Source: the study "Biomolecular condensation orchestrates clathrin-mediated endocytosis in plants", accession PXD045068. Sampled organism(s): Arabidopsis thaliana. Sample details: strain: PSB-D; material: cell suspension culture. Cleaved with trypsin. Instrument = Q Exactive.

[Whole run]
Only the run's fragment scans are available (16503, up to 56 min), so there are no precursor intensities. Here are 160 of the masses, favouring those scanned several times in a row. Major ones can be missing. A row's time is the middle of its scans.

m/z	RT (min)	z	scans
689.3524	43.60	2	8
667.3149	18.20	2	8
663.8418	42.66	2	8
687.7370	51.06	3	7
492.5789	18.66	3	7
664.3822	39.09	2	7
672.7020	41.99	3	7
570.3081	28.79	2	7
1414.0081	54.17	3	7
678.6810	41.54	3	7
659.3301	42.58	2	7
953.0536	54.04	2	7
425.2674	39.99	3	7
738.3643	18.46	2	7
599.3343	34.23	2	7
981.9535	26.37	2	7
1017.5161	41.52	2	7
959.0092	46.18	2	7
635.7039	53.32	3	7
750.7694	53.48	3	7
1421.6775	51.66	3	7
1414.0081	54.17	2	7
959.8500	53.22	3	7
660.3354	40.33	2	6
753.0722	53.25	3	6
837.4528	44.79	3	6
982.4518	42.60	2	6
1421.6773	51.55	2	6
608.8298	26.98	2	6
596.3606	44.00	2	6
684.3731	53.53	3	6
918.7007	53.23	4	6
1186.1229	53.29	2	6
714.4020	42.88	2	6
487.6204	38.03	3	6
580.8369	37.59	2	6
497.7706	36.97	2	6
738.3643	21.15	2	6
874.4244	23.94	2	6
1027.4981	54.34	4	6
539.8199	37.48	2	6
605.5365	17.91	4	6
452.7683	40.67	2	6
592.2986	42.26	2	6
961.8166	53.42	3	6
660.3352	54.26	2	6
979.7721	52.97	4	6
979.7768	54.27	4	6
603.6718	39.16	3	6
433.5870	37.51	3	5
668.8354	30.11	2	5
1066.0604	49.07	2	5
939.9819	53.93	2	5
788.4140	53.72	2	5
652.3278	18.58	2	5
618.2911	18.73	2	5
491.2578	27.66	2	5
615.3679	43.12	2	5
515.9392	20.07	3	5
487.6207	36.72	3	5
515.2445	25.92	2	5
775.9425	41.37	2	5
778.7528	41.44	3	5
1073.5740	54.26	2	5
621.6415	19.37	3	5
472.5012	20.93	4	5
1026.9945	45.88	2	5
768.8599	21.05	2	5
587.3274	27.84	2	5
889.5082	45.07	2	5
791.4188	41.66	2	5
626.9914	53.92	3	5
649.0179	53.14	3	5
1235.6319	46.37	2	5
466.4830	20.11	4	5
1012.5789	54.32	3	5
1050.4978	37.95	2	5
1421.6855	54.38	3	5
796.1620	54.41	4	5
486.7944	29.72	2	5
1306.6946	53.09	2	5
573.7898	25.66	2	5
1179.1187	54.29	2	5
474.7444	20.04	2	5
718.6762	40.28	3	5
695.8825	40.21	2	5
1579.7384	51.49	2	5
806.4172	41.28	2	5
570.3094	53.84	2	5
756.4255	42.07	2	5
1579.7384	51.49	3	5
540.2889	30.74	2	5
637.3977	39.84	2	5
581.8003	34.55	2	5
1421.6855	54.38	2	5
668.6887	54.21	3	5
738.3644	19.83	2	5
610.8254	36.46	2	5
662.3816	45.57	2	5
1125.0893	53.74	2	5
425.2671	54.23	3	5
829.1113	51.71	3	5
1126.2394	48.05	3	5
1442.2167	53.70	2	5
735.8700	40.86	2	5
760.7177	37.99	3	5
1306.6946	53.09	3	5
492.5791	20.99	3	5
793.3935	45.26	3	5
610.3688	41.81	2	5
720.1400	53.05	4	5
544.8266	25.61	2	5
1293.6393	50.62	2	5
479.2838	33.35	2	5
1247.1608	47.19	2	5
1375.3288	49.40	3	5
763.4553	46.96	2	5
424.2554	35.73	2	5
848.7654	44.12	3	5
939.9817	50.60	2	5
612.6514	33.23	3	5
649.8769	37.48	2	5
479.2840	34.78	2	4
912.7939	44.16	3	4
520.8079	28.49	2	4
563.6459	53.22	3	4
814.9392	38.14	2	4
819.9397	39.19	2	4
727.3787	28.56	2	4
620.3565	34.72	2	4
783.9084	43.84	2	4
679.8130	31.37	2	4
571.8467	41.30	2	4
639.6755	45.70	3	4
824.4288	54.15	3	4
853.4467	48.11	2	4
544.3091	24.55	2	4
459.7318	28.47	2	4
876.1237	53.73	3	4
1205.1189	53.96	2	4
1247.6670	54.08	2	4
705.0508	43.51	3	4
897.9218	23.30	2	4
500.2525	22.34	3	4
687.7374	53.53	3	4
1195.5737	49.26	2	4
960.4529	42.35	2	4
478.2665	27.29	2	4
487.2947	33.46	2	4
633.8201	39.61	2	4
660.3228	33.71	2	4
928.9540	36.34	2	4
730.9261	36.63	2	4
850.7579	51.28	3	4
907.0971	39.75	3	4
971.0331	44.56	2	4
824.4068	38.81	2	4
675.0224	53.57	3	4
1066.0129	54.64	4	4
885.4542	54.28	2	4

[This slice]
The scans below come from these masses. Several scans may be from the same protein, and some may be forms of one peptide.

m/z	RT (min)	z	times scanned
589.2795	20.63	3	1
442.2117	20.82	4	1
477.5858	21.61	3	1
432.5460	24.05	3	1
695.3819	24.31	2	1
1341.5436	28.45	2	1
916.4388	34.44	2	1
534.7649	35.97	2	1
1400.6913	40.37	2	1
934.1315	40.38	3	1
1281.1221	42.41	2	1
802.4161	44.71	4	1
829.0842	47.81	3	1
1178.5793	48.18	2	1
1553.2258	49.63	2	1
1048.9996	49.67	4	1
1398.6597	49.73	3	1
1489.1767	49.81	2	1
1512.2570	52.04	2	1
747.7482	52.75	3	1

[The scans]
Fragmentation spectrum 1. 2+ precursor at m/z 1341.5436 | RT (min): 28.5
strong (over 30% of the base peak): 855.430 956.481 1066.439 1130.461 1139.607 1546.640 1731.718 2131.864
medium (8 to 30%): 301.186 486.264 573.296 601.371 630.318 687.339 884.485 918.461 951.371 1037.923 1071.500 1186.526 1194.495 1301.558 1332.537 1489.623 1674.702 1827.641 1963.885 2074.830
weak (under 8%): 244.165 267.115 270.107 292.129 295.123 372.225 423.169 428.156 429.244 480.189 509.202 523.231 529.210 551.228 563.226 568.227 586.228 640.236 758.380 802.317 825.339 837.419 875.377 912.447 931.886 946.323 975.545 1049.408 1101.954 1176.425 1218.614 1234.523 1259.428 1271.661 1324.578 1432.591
Likeliest peptide: MYQGAGPDMGGAGGMDDDTPAGGSGGAGPK (0.99)
Source protein: Heat shock 70 kDa protein 4 (HSP70-4, Q9LHA8)
Peaks accounted for:
244.165,y2
267.115,a2
270.107,internal GPD
292.129,internal YQ
301.186,y3
372.225,y4
423.169,b3
429.244,y5
480.189,b4
486.264,y6
523.231,a5
529.210,internal PDMGGA
551.228,b5
573.296,y7
630.318,y8
687.339,y9
758.380,y10
802.317,b8-18
837.419,y11-18
855.430,y11
931.886,y22^2+
951.371,b9
956.481,y12
1037.923,y24^2+
1066.439,y25^2+
1071.500,y13
1101.954,y26^2+
1130.461,y27^2+
1176.425,b13-17
1186.526,y14
1194.495,y28^2+
1301.558,y15
1332.537,parent-18^2+
1432.591,y16
1489.623,y17
1546.640,y18
1674.702,y20
1731.718,y21
1827.641,b19
2074.830,y24
2131.864,y25

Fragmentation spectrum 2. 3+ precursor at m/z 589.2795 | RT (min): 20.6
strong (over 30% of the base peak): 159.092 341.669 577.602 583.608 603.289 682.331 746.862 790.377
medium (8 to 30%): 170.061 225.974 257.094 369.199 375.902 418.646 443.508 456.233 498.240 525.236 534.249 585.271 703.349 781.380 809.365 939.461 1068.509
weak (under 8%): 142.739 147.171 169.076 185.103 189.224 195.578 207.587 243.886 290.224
Likeliest peptide: WSSSIHEKEPESHGR (0.99)
Source protein: Probable pectin methyltransferase QUA3 (QUA3, Q93W95)
Peaks accounted for:
159.092,Imm-W
185.103,y3^2+
341.669,y6^2+
369.199,y3
456.233,y4
498.240,y13^3+
534.249,b9-17^2+
583.608,parent-17^3+
585.271,y5
603.289,y10^2+
682.331,y6
703.349,y12^2+
746.862,y13^2+
781.380,y14-18^2+
790.377,y14^2+
809.365,b7-18
939.461,y8
1068.509,y9

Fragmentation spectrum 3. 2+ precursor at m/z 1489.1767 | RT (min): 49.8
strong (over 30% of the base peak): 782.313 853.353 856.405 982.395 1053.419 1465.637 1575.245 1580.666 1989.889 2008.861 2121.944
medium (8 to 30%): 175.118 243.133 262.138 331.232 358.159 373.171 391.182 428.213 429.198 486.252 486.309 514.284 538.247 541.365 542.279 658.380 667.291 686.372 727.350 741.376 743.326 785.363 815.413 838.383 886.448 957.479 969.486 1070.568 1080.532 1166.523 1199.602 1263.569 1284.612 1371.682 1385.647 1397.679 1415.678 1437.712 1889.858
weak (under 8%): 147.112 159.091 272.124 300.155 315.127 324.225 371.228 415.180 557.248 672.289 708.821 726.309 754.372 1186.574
Likeliest peptide: IEDAIDQAIEWLDGNQLAEADEFEDK (0.99)
Source protein: Heat shock 70 kDa protein 4 (HSP70-4, Q9LHA8)
Peaks accounted for:
147.112,y1
159.091,Imm-W
243.133,b2
262.138,y2
272.124,internal AEA
300.155,internal DAI
315.127,internal DQA
358.159,b3
373.171,y3-18
391.182,y3
415.180,internal DAID
428.213,internal AIDQ
429.198,b4
514.284,a5
538.247,y4
542.279,b5
667.291,y5
782.313,y6
785.363,b7
838.383,b8-18
853.353,y7
856.405,b8
969.486,b9
982.395,y8
1053.419,y9
1166.523,y10
1284.612,b11
1397.679,b12
1465.637,y13
1580.666,y14
2008.861,y17
2121.944,y18

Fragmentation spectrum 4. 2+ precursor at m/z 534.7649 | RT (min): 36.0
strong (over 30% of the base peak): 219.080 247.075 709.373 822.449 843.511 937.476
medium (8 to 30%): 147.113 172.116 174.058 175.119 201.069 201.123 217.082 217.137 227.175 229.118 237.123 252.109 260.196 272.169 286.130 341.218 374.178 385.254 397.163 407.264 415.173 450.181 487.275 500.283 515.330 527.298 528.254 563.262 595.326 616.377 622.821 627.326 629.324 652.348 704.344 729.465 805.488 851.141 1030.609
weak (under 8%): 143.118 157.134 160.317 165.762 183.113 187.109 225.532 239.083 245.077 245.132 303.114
Likeliest peptide: MDLGGGMFLK (0.99)
Source protein: Deubiquitinating enzyme MINDY-3/4 conserved domain-containing protein (C24_LOCUS3610, A0A5S9WM38)
Peaks accounted for:
147.113,y1
201.123,internal DL-28
219.080,a2
229.118,internal DL
247.075,b2
260.196,y2
303.114,internal GGGM
407.264,y3
595.326,y5
652.348,y6
709.373,y7
822.449,y8
937.476,y9

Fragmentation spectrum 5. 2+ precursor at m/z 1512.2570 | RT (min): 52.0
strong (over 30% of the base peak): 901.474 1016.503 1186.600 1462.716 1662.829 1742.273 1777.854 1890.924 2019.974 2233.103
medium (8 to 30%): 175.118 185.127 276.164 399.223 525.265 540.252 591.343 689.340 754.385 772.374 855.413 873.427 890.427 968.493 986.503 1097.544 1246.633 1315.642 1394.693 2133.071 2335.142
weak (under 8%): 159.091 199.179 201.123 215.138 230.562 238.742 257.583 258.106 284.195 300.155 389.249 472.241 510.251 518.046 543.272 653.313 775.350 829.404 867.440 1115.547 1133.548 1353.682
Likeliest peptide: TLSSTAQTTIEIDSLFEGIDFYTTITR (0.99)
Source protein: Heat shock 70 kDa protein 4 (HSP70-4, Q9LHA8)
Peaks accounted for:
175.118,y1
201.123,internal LS
215.138,b2
276.164,y2
300.155,internal EGI
389.249,y3
472.241,b5-18
543.272,b6-18
591.343,y5
689.340,b7
772.374,b8-18
873.427,b9-18
901.474,y7
986.503,b10-18
1016.503,y8
1115.547,b11-18
1133.548,b11
1186.600,y10
1246.633,b12
1315.642,y11
1462.716,y12
1662.829,y14
1777.854,y15
1890.924,y16
2019.974,y17
2133.071,y18
2335.142,y20

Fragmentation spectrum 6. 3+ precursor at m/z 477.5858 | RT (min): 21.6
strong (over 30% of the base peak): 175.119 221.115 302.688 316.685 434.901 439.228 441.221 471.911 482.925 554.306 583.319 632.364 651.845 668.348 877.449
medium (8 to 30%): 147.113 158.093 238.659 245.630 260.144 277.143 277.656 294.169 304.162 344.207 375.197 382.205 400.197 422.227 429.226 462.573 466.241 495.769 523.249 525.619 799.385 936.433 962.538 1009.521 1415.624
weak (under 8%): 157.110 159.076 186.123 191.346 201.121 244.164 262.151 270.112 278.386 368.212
Likeliest peptide: GAHRPIMNLHER (0.99)
Source protein: Ethanolamine-phosphate cytidylyltransferase (PECT1, Q9ZVI9)
Peaks accounted for:
157.110,y1-18
158.093,y1-17
175.119,y1
221.115,y3^2+
260.144,b5^2+
277.656,y4^2+
294.169,internal HR
304.162,y2
316.685,b6^2+
382.205,b7^2+
400.197,y6^2+
422.227,b4
434.901,y10^3+
439.228,b8^2+
441.221,y3
471.911,parent-17^3+
495.769,b9^2+
554.306,y4
583.319,y9^2+
632.364,b6
651.845,y10^2+
668.348,y5
799.385,y6
877.449,b8
1009.521,y8

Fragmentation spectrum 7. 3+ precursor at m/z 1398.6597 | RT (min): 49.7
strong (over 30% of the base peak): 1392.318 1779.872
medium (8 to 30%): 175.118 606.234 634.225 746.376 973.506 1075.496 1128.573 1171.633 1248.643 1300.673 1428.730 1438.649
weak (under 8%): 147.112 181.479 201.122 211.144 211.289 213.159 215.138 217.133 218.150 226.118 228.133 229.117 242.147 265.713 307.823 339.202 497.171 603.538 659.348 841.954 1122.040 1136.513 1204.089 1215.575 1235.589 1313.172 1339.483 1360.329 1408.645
Likeliest peptide: DSYMHPQFMSDVMKPLQIEQLMDQEVVNLSGGELQR selected as M+1 (0.35) or DSYMHPQFMSDVMKPLQ(deam)IEQLMDQEVVNLSGGELQR (0.35) or DSYMHPQFMSDVMKPLQIEQ(deam)LMDQEVVNLSGGELQR (0.10) or DSYMHPQ(deam)FMSDVMKPLQIEQLMDQEVVNLSGGELQR (0.10)
Source protein: ABC transporter E family member 2 (ABCE2, Q8LPJ4)
Peaks accounted for, taking the likeliest candidate:
175.118,y1
201.122,internal LS
211.144,internal PL
226.118,internal PQ
228.133,internal NL
229.117,internal EV
242.147,internal LQ
339.202,internal PLQ
497.171,b4
606.234,a5
634.225,b5
659.348,y6
746.376,y7
973.506,y9
1171.633,y11
1248.643,y22^2+
1300.673,y12
1339.483,b11
1392.318,parent-18^3+
1428.730,y13
1438.649,b24-17^2+

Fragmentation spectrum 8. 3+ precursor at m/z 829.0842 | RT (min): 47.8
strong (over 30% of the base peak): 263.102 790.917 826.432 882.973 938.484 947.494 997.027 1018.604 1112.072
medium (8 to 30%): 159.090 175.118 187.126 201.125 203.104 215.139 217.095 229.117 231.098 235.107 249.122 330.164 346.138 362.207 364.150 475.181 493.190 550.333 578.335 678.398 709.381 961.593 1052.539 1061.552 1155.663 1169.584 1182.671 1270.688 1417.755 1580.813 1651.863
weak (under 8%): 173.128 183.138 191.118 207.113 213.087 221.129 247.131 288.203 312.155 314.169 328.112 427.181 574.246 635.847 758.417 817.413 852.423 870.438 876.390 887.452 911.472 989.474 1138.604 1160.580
Likeliest peptide: FDTEVELAYFDHGGILQYVIR (0.99)
Source protein: Aconitate hydratase 1 (ACO1, Q42560)
Peaks accounted for:
175.118,y1
201.125,internal EV-28
203.104,internal TE-28
213.087,internal TE-18
229.117,internal EV
231.098,internal TE
235.107,a2
263.102,b2
288.203,y2
312.155,internal TEV-18
314.169,internal ELA
330.164,internal TEV
346.138,b3-18
364.150,b3
475.181,b4-18
493.190,b4
550.333,y4
574.246,b5-18
578.335,y10^2+
635.847,y11^2+
678.398,y5
709.381,y12^2+
790.917,y13^2+
826.432,y14^2+
882.973,y15^2+
938.484,y16-18^2+
947.494,y16^2+
997.027,y17^2+
1018.604,y9
1052.539,y18-18^2+
1061.552,y18^2+
1112.072,y19^2+
1155.663,y10
1160.580,y20-18^2+
1169.584,y20^2+
1270.688,y11
1417.755,y12
1580.813,y13
1651.863,y14

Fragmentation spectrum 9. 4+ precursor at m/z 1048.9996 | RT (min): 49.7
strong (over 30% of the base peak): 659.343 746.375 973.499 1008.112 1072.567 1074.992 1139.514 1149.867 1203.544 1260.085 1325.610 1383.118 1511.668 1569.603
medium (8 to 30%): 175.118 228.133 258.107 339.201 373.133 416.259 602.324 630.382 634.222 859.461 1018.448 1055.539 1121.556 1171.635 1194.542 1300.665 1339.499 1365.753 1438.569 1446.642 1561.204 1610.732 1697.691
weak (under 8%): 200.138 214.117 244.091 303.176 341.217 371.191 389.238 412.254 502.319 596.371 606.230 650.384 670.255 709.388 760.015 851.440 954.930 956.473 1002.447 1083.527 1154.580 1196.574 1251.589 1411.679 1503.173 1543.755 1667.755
Likeliest peptide: DSYMHPQFMSDVMKPLQIEQLMDQEVVNLSGGELQR (0.99)
Source protein: ABC transporter E family member 2 (ABCE2, Q8LPJ4)
Peaks accounted for:
175.118,y1
200.138,internal NL-28
214.117,internal VN
228.133,internal NL
244.091,internal DQ
258.107,internal EQ
303.176,y2
339.201,internal PLQ
371.191,internal QIE
373.133,internal DQE
416.259,y3
602.324,y5
606.230,a5
634.222,b5
659.343,y6
670.255,b11^2+
709.388,internal PLQIEQ
746.375,y7
760.015,b19^3+
859.461,y8
956.473,y9-17
973.499,y9
1008.112,b25^3+
1018.448,b17^2+
1055.539,y10-17
1072.567,y10
1074.992,b18^2+
1139.514,b19^2+
1149.867,b29^3+
1171.635,y11
1194.542,b20-18^2+
1203.544,b20^2+
1260.085,b21^2+
1325.610,b22^2+
1339.499,b11
1383.118,b23^2+
1438.569,b12
1511.668,b25^2+
1543.755,y14
1561.204,b26^2+
1569.603,b13
1610.732,b27^2+
1667.755,b28^2+
1697.691,b14

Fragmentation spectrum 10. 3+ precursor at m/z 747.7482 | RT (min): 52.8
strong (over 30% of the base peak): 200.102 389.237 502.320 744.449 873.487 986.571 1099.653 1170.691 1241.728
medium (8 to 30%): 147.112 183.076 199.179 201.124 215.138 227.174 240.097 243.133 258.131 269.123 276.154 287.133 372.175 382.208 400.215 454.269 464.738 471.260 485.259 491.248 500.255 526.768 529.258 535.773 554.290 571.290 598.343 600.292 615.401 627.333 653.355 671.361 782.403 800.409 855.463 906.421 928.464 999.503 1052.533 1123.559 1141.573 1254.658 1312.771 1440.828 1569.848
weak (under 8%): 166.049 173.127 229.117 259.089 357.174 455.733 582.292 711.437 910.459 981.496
Likeliest peptide: unknown
Part of the spectrum fits: AQSIATVEQAAALIEELLLEK (3+, m/z 747.42): y1 147.112, b2 200.102, y2 276.154, b3 287.133, y3 389.237, b5 471.260, y4 502.320, y6 744.449, y7 873.487, y8 986.571, y9 1099.653, y10 1170.691, y11 1241.728, y12 1312.771, y13 1440.828

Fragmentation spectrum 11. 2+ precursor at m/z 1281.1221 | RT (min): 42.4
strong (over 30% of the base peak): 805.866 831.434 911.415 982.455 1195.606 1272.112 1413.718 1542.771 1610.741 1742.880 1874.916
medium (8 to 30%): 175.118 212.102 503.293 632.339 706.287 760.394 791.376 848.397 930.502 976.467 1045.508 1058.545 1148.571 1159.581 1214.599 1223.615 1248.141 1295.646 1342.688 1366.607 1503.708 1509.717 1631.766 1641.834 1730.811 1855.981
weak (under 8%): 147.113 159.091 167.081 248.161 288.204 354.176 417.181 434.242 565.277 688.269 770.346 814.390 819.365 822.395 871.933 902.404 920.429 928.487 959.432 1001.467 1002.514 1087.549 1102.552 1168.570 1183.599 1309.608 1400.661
Likeliest peptide: DQSGGGGFITVEAFHQVAQETNIR (0.99)
Source protein: Deubiquitinating enzyme MINDY-3/4 conserved domain-containing protein (C24_LOCUS3610, A0A5S9WM38)
Peaks accounted for:
175.118,y1
288.204,y2
503.293,y4
632.339,y5
688.269,b8-18
706.287,b8
760.394,y6
814.390,y7-17
819.365,b9
831.434,y7
871.933,y15^2+
902.404,b10-18
920.429,b10
928.487,y16^2+
930.502,y8
1001.467,b11-18
1058.545,y9
1087.549,y20^2+
1159.581,y22^2+
1195.606,y10
1214.599,y23-18^2+
1223.615,y23^2+
1272.112,parent-18^2+
1342.688,y11
1366.607,b14
1413.718,y12
1503.708,b15
1542.771,y13
1631.766,b16
1641.834,y14
1730.811,b17
1742.880,y15
1855.981,y16

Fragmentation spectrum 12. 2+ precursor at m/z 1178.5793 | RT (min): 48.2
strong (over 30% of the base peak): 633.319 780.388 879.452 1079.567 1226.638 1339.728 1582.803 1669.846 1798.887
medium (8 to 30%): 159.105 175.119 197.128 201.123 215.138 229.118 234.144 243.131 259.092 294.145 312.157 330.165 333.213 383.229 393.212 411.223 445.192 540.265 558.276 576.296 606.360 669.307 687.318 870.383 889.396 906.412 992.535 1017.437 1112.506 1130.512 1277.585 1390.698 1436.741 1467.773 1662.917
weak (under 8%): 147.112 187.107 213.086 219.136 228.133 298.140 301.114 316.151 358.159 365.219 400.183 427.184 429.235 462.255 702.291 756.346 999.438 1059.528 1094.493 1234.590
Likeliest peptide: ELSVEESDQLFSIVFGNEVSK (0.99)
Source protein: Deubiquitinating enzyme MINDY-3/4 conserved domain-containing protein (C24_LOCUS3610, A0A5S9WM38)
Peaks accounted for:
147.112,y1
187.107,internal SV
201.123,internal LS
215.138,a2
229.118,internal VE
234.144,y2
243.131,b2
259.092,internal EE
298.140,internal SVE-18
301.114,internal GNE
312.157,b3-18
316.151,internal SVE
330.165,b3
333.213,y3
358.159,internal VEE
400.183,internal GNEV
411.223,b4-18
429.235,b4
445.192,internal SVEE
462.255,y4
540.265,b5-18
558.276,b5
576.296,y5
633.319,y6
669.307,b6-18
687.318,b6
756.346,b7-18
780.388,y7
879.452,y8
992.535,y9
999.438,b9-18
1017.437,b9
1079.567,y10
1112.506,b10-18
1130.512,b10
1226.638,y11
1277.585,b11
1339.728,y12
1467.773,y13
1582.803,y14
1669.846,y15
1798.887,y16

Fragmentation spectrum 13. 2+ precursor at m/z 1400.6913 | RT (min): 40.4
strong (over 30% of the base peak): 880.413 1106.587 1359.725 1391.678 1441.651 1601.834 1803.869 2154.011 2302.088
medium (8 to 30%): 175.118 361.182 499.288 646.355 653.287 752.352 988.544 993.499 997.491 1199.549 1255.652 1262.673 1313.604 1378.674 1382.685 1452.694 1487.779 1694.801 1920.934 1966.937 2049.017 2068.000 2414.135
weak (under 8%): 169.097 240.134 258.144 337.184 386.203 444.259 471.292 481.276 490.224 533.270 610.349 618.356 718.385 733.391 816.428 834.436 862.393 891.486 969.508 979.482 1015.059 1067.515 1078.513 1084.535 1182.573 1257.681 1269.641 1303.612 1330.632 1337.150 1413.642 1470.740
Likeliest peptide: KEQIFSTYSDNQPGVLIQVYEGER (0.99)
Source protein: Heat shock 70 kDa protein 4 (HSP70-4, Q9LHA8)
Peaks accounted for:
175.118,y1
240.134,b2-18
258.144,b2
361.182,y3
386.203,b3
471.292,a4
481.276,b4-18
490.224,y4
499.288,b4
618.356,a5
646.355,b5
653.287,y5
733.391,b6
752.352,y6
816.428,b7-18
834.436,b7
862.393,y7-18
880.413,y7
969.508,a8
979.482,b8-18
993.499,y8
997.491,b8
1067.515,b9-17
1084.535,b9
1106.587,y9
1199.549,b10
1262.673,y11
1313.604,b11
1359.725,y12
1391.678,parent-18^2+
1441.651,b12
1470.740,y13-17
1487.779,y13
1601.834,y14
1694.801,b15
1803.869,y16
1920.934,b17
1966.937,y17
2049.017,b18
2068.000,y18
2302.088,y20

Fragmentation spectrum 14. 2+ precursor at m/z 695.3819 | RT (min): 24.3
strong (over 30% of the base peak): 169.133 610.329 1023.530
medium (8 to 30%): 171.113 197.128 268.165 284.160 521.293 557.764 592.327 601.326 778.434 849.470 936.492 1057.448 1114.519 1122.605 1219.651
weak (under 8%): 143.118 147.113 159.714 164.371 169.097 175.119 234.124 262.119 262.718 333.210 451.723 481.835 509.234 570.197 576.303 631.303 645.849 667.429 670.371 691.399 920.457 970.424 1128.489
Likeliest peptide: VAPVSSASVASTSVK (0.99)
Source protein: Translation initiation factor eIF2B subunit delta (At5g38640, A0A654G655)
Peaks accounted for:
143.118,a2
147.113,y1
169.097,internal AP
169.133,internal PV-28
171.113,b2
197.128,internal PV
268.165,b3
284.160,internal PVS
333.210,y3
521.293,y5
592.327,y6
601.326,y13-18^2+
610.329,y13^2+
645.849,y14^2+
691.399,y7
778.434,y8
849.470,y9
936.492,y10
1023.530,y11
1122.605,y12
1219.651,y13

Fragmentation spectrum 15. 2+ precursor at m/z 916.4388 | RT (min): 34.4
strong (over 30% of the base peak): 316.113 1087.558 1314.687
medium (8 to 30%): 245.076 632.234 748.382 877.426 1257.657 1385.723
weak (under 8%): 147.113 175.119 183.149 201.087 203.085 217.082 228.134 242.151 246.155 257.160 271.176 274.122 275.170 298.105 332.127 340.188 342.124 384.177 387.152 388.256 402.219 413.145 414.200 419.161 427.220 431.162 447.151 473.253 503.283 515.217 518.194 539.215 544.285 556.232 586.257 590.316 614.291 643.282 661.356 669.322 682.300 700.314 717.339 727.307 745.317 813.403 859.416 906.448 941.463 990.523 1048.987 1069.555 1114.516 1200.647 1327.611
Likeliest peptide: DEAMAGGLPIESASDLQK (0.99)
Source protein: Deubiquitinating enzyme MINDY-3/4 conserved domain-containing protein (C24_LOCUS3610, A0A5S9WM38)
Peaks accounted for:
147.113,y1
201.087,internal EA
203.085,internal AM
217.082,a2
228.134,internal GGL
242.151,internal LQ
245.076,b2
257.160,y2-18
274.122,internal AMA
275.170,y2
298.105,b3-18
316.113,b3
332.127,internal EAM
340.188,internal PIE
388.256,y3
419.161,a4
427.220,internal PIES
447.151,b4
503.283,y4
518.194,b5
544.285,y10^2+
590.316,y5
632.234,b7
661.356,y6
727.307,b8-18
745.317,b8
748.382,y7
859.416,y8-18
877.426,y8
1069.555,y10-18
1087.558,y10
1200.647,y11
1257.657,y12
1314.687,y13
1385.723,y14

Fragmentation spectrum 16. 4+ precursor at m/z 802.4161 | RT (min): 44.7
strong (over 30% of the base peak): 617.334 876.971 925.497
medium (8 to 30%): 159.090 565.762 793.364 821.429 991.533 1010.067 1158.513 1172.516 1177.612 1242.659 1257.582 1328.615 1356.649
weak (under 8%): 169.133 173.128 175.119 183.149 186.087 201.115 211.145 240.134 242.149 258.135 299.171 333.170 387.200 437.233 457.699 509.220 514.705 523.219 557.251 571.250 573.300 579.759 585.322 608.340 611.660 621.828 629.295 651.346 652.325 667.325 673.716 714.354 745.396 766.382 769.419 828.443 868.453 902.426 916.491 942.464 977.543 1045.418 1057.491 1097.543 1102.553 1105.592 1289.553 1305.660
Likeliest peptide: WGSNAFHNMLVVPPGSGIVHQVNLEYLAR selected as M+1 (0.90)
Source protein: Aconitate hydratase 1 (ACO1, Q42560)
Peaks accounted for:
159.090,Imm-W
175.119,y1
186.087,internal NA
457.699,b8^2+
514.705,b9-17^2+
523.219,b9^2+
571.250,b10-17^2+
579.759,b10^2+
617.334,y17^3+
621.828,y10^2+
629.295,b11^2+
651.346,y5
828.443,y15^2+
868.453,y16-17^2+
876.971,y16^2+
916.491,y17-18^2+
925.497,y17^2+
977.543,y8
1105.592,y9
1158.513,b10
1242.659,y10
1257.582,b11
1356.649,b12

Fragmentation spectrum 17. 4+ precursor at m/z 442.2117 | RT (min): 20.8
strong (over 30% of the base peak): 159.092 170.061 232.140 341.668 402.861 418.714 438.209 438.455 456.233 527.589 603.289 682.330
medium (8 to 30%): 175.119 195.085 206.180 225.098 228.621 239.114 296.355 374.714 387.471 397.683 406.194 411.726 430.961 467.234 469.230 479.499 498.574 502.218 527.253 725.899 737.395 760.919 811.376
Same neutral mass as scan 2, at another charge and at about the same time. Recurring here: that scan's y4, y6, y6^2+ and y10^2+.
Likeliest peptide: WSSSIHEKEPESHGR (0.99)
Source protein: Probable pectin methyltransferase QUA3 (QUA3, Q93W95)
Peaks accounted for:
159.092,Imm-W
175.119,y1
228.621,y4^2+
232.140,y2
341.668,y6^2+
406.194,y7^2+
456.233,y4
469.230,y12^3+
527.253,y14^3+
603.289,y10^2+
682.330,y6
811.376,y7

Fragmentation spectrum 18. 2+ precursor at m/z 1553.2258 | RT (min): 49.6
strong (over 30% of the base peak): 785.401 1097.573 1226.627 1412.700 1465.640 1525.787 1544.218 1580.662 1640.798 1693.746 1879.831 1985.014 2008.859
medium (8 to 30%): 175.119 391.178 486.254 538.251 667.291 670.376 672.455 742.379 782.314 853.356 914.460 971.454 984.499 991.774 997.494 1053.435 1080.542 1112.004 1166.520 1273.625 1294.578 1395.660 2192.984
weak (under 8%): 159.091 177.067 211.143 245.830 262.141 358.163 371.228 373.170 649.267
Compared with scan 3, this peptide measures about 128.10 Da heavier. Shared peaks include that scan's y5, y6, y7, y9, y10, y13, y14 and y17. Moved by the same mass: that scan's b2 to 371.228 (b3 here), b3 to 486.254 (b4 here), b5 to 670.376 (b6 here), b8 to 984.499 (b9 here), b9 to 1097.573 (b10 here).
Likeliest peptide: KIEDAIDQAIEWLDGNQLAEADEFEDK (0.99)
Source protein: Heat shock 70 kDa protein 4 (HSP70-4, Q9LHA8)
Peaks accounted for:
159.091,Imm-W
262.141,y2
358.163,internal IED
371.228,b3
373.170,y3-18
391.178,y3
486.254,b4
538.251,y4
667.291,y5
670.376,b6
782.314,y6
785.401,b7
853.356,y7
984.499,b9
1053.435,y9
1080.542,b10-17
1097.573,b10
1166.520,y10
1226.627,b11
1294.578,y11
1395.660,b12-17
1412.700,b12
1465.640,y13
1525.787,b13
1544.218,parent-18^2+
1580.662,y14
1640.798,b14
1693.746,y15
1879.831,y16
2008.859,y17
2192.984,y19

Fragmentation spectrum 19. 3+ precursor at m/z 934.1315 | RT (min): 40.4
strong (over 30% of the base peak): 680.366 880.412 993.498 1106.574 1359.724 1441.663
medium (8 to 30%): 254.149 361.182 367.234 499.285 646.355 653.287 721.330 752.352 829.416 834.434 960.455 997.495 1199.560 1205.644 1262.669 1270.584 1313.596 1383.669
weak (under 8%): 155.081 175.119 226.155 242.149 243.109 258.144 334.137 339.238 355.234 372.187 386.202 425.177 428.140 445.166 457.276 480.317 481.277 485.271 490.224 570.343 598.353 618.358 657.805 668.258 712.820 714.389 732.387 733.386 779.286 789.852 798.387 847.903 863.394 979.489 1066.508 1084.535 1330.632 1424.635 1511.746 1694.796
Same neutral mass as scan 13, at another charge and at about the same time. Recurring here: that scan's y4, y5, y6, y7, y8, y9, y11 and y12.
Likeliest peptide: KEQIFSTYSDNQPGVLIQVYEGER (0.99)
Source protein: Heat shock 70 kDa protein 4 (HSP70-4, Q9LHA8)
Peaks accounted for:
155.081,internal PG
175.119,y1
242.149,internal QI
243.109,internal NQ
254.149,internal PGV
258.144,b2
355.234,internal LIQ
361.182,y3
367.234,internal PGVL
386.202,b3
445.166,internal SDNQ
480.317,internal PGVLI
481.277,b4-18
490.224,y4
499.285,b4
618.358,a5
646.355,b5
653.287,y5
680.366,y12^2+
712.820,b12-17^2+
721.330,b12^2+
733.386,b6
752.352,y6
789.852,b14-17^2+
834.434,b7
847.903,b15^2+
863.394,y7-17
880.412,y7
979.489,b8-18
993.498,y8
997.495,b8
1066.508,b9-18
1084.535,b9
1106.574,y9
1199.560,b10
1205.644,y10
1262.669,y11
1313.596,b11
1359.724,y12
1424.635,b12-17
1441.663,b12
1694.796,b15

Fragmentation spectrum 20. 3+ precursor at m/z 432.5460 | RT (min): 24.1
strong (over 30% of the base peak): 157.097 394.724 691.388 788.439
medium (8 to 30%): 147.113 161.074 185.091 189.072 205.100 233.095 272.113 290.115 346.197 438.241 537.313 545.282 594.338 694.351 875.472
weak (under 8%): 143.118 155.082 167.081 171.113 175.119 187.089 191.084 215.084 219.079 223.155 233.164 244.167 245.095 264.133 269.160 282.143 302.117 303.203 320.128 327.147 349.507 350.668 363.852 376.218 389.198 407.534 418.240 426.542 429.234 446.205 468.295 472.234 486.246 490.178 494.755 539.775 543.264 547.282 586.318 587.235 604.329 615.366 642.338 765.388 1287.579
Likeliest peptide: GMTMSPPGPHGVK (0.99)
Source protein: Aconitate hydratase 1 (ACO1, Q42560)
Peaks accounted for:
147.113,y1
155.082,internal PG
157.097,internal GV
161.074,a2
167.081,internal SP-18
185.091,internal SP
191.084,internal MS-28
205.100,internal MT-28
215.084,internal MT-18
219.079,internal MS
233.095,internal MT
264.133,internal SPP-18
269.160,y5^2+
282.143,internal SPP
290.115,b3
302.117,internal TMS-18
303.203,y3
320.128,internal TMS
346.197,y7^2+
394.724,y8^2+
426.542,parent-18^3+
429.234,y9-18^2+
438.241,y9^2+
486.246,internal PPGPH
490.178,b5-18
494.755,y10-18^2+
537.313,y5
543.264,internal PPGPHG
545.282,y11-18^2+
587.235,b6-18
594.338,y6
691.388,y7
788.439,y8
875.472,y9

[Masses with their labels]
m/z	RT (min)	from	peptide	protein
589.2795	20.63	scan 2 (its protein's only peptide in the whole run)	WSSSIHEKEPESHGR	QUA3 (rests on one peptide)
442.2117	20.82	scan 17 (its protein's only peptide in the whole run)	WSSSIHEKEPESHGR	QUA3 (rests on one peptide)
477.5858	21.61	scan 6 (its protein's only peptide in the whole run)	GAHRPIMNLHER	PECT1 (rests on one peptide)
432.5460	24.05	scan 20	GMTMSPPGPHGVK	ACO1
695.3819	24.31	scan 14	VAPVSSASVASTSVK	Translation initiation factor eIF2B subunit delta (A0A654G655)
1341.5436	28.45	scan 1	MYQGAGPDMGGAGGMDDDTPAGGSGGAGPK	HSP70-4
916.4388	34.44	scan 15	DEAMAGGLPIESASDLQK	Deubiquitinating enzyme MINDY-3/4 conserved domain-containing protein (A0A5S9WM38)
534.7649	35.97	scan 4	MDLGGGMFLK	Deubiquitinating enzyme MINDY-3/4 conserved domain-containing protein (A0A5S9WM38)
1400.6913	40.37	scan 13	KEQIFSTYSDNQPGVLIQVYEGER	HSP70-4
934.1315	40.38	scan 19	KEQIFSTYSDNQPGVLIQVYEGER	HSP70-4
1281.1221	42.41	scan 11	DQSGGGGFITVEAFHQVAQETNIR	Deubiquitinating enzyme MINDY-3/4 conserved domain-containing protein (A0A5S9WM38)
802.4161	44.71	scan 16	WGSNAFHNMLVVPPGSGIVHQVNLEYLAR selected as M+1	ACO1
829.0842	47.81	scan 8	FDTEVELAYFDHGGILQYVIR	ACO1
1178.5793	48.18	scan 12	ELSVEESDQLFSIVFGNEVSK	Deubiquitinating enzyme MINDY-3/4 conserved domain-containing protein (A0A5S9WM38)
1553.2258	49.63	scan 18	KIEDAIDQAIEWLDGNQLAEADEFEDK	HSP70-4
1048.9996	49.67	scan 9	DSYMHPQFMSDVMKPLQIEQLMDQEVVNLSGGELQR	ABCE2
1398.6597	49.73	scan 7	DSYMHPQFMSDVMKPLQIEQLMDQEVVNLSGGELQR selected as M+1 (uncertain)	ABCE2
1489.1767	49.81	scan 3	IEDAIDQAIEWLDGNQLAEADEFEDK	HSP70-4
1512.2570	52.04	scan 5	TLSSTAQTTIEIDSLFEGIDFYTTITR	HSP70-4
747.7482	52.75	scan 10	unknown	-

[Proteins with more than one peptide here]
- Scans 1, 3, 5, 13, 18 and 19: 5 peptides of Heat shock 70 kDa protein 4 (HSP70-4, Q9LHA8). These scans cover residues 279-305, 430-453, 575-601 and 616-645 of its 650 residues.
- Scans 4, 11, 12 and 15: 4 peptides of Deubiquitinating enzyme MINDY-3/4 conserved domain-containing protein (C24_LOCUS3610, A0A5S9WM38). These scans cover residues 104-124, 244-261, 348-357 and 430-453 of its 599 residues.
- Scans 8, 16 and 20: 3 peptides of Aconitate hydratase 1 (ACO1, Q42560). These scans cover residues 163-191, 655-667 and 873-893 of its 898 residues.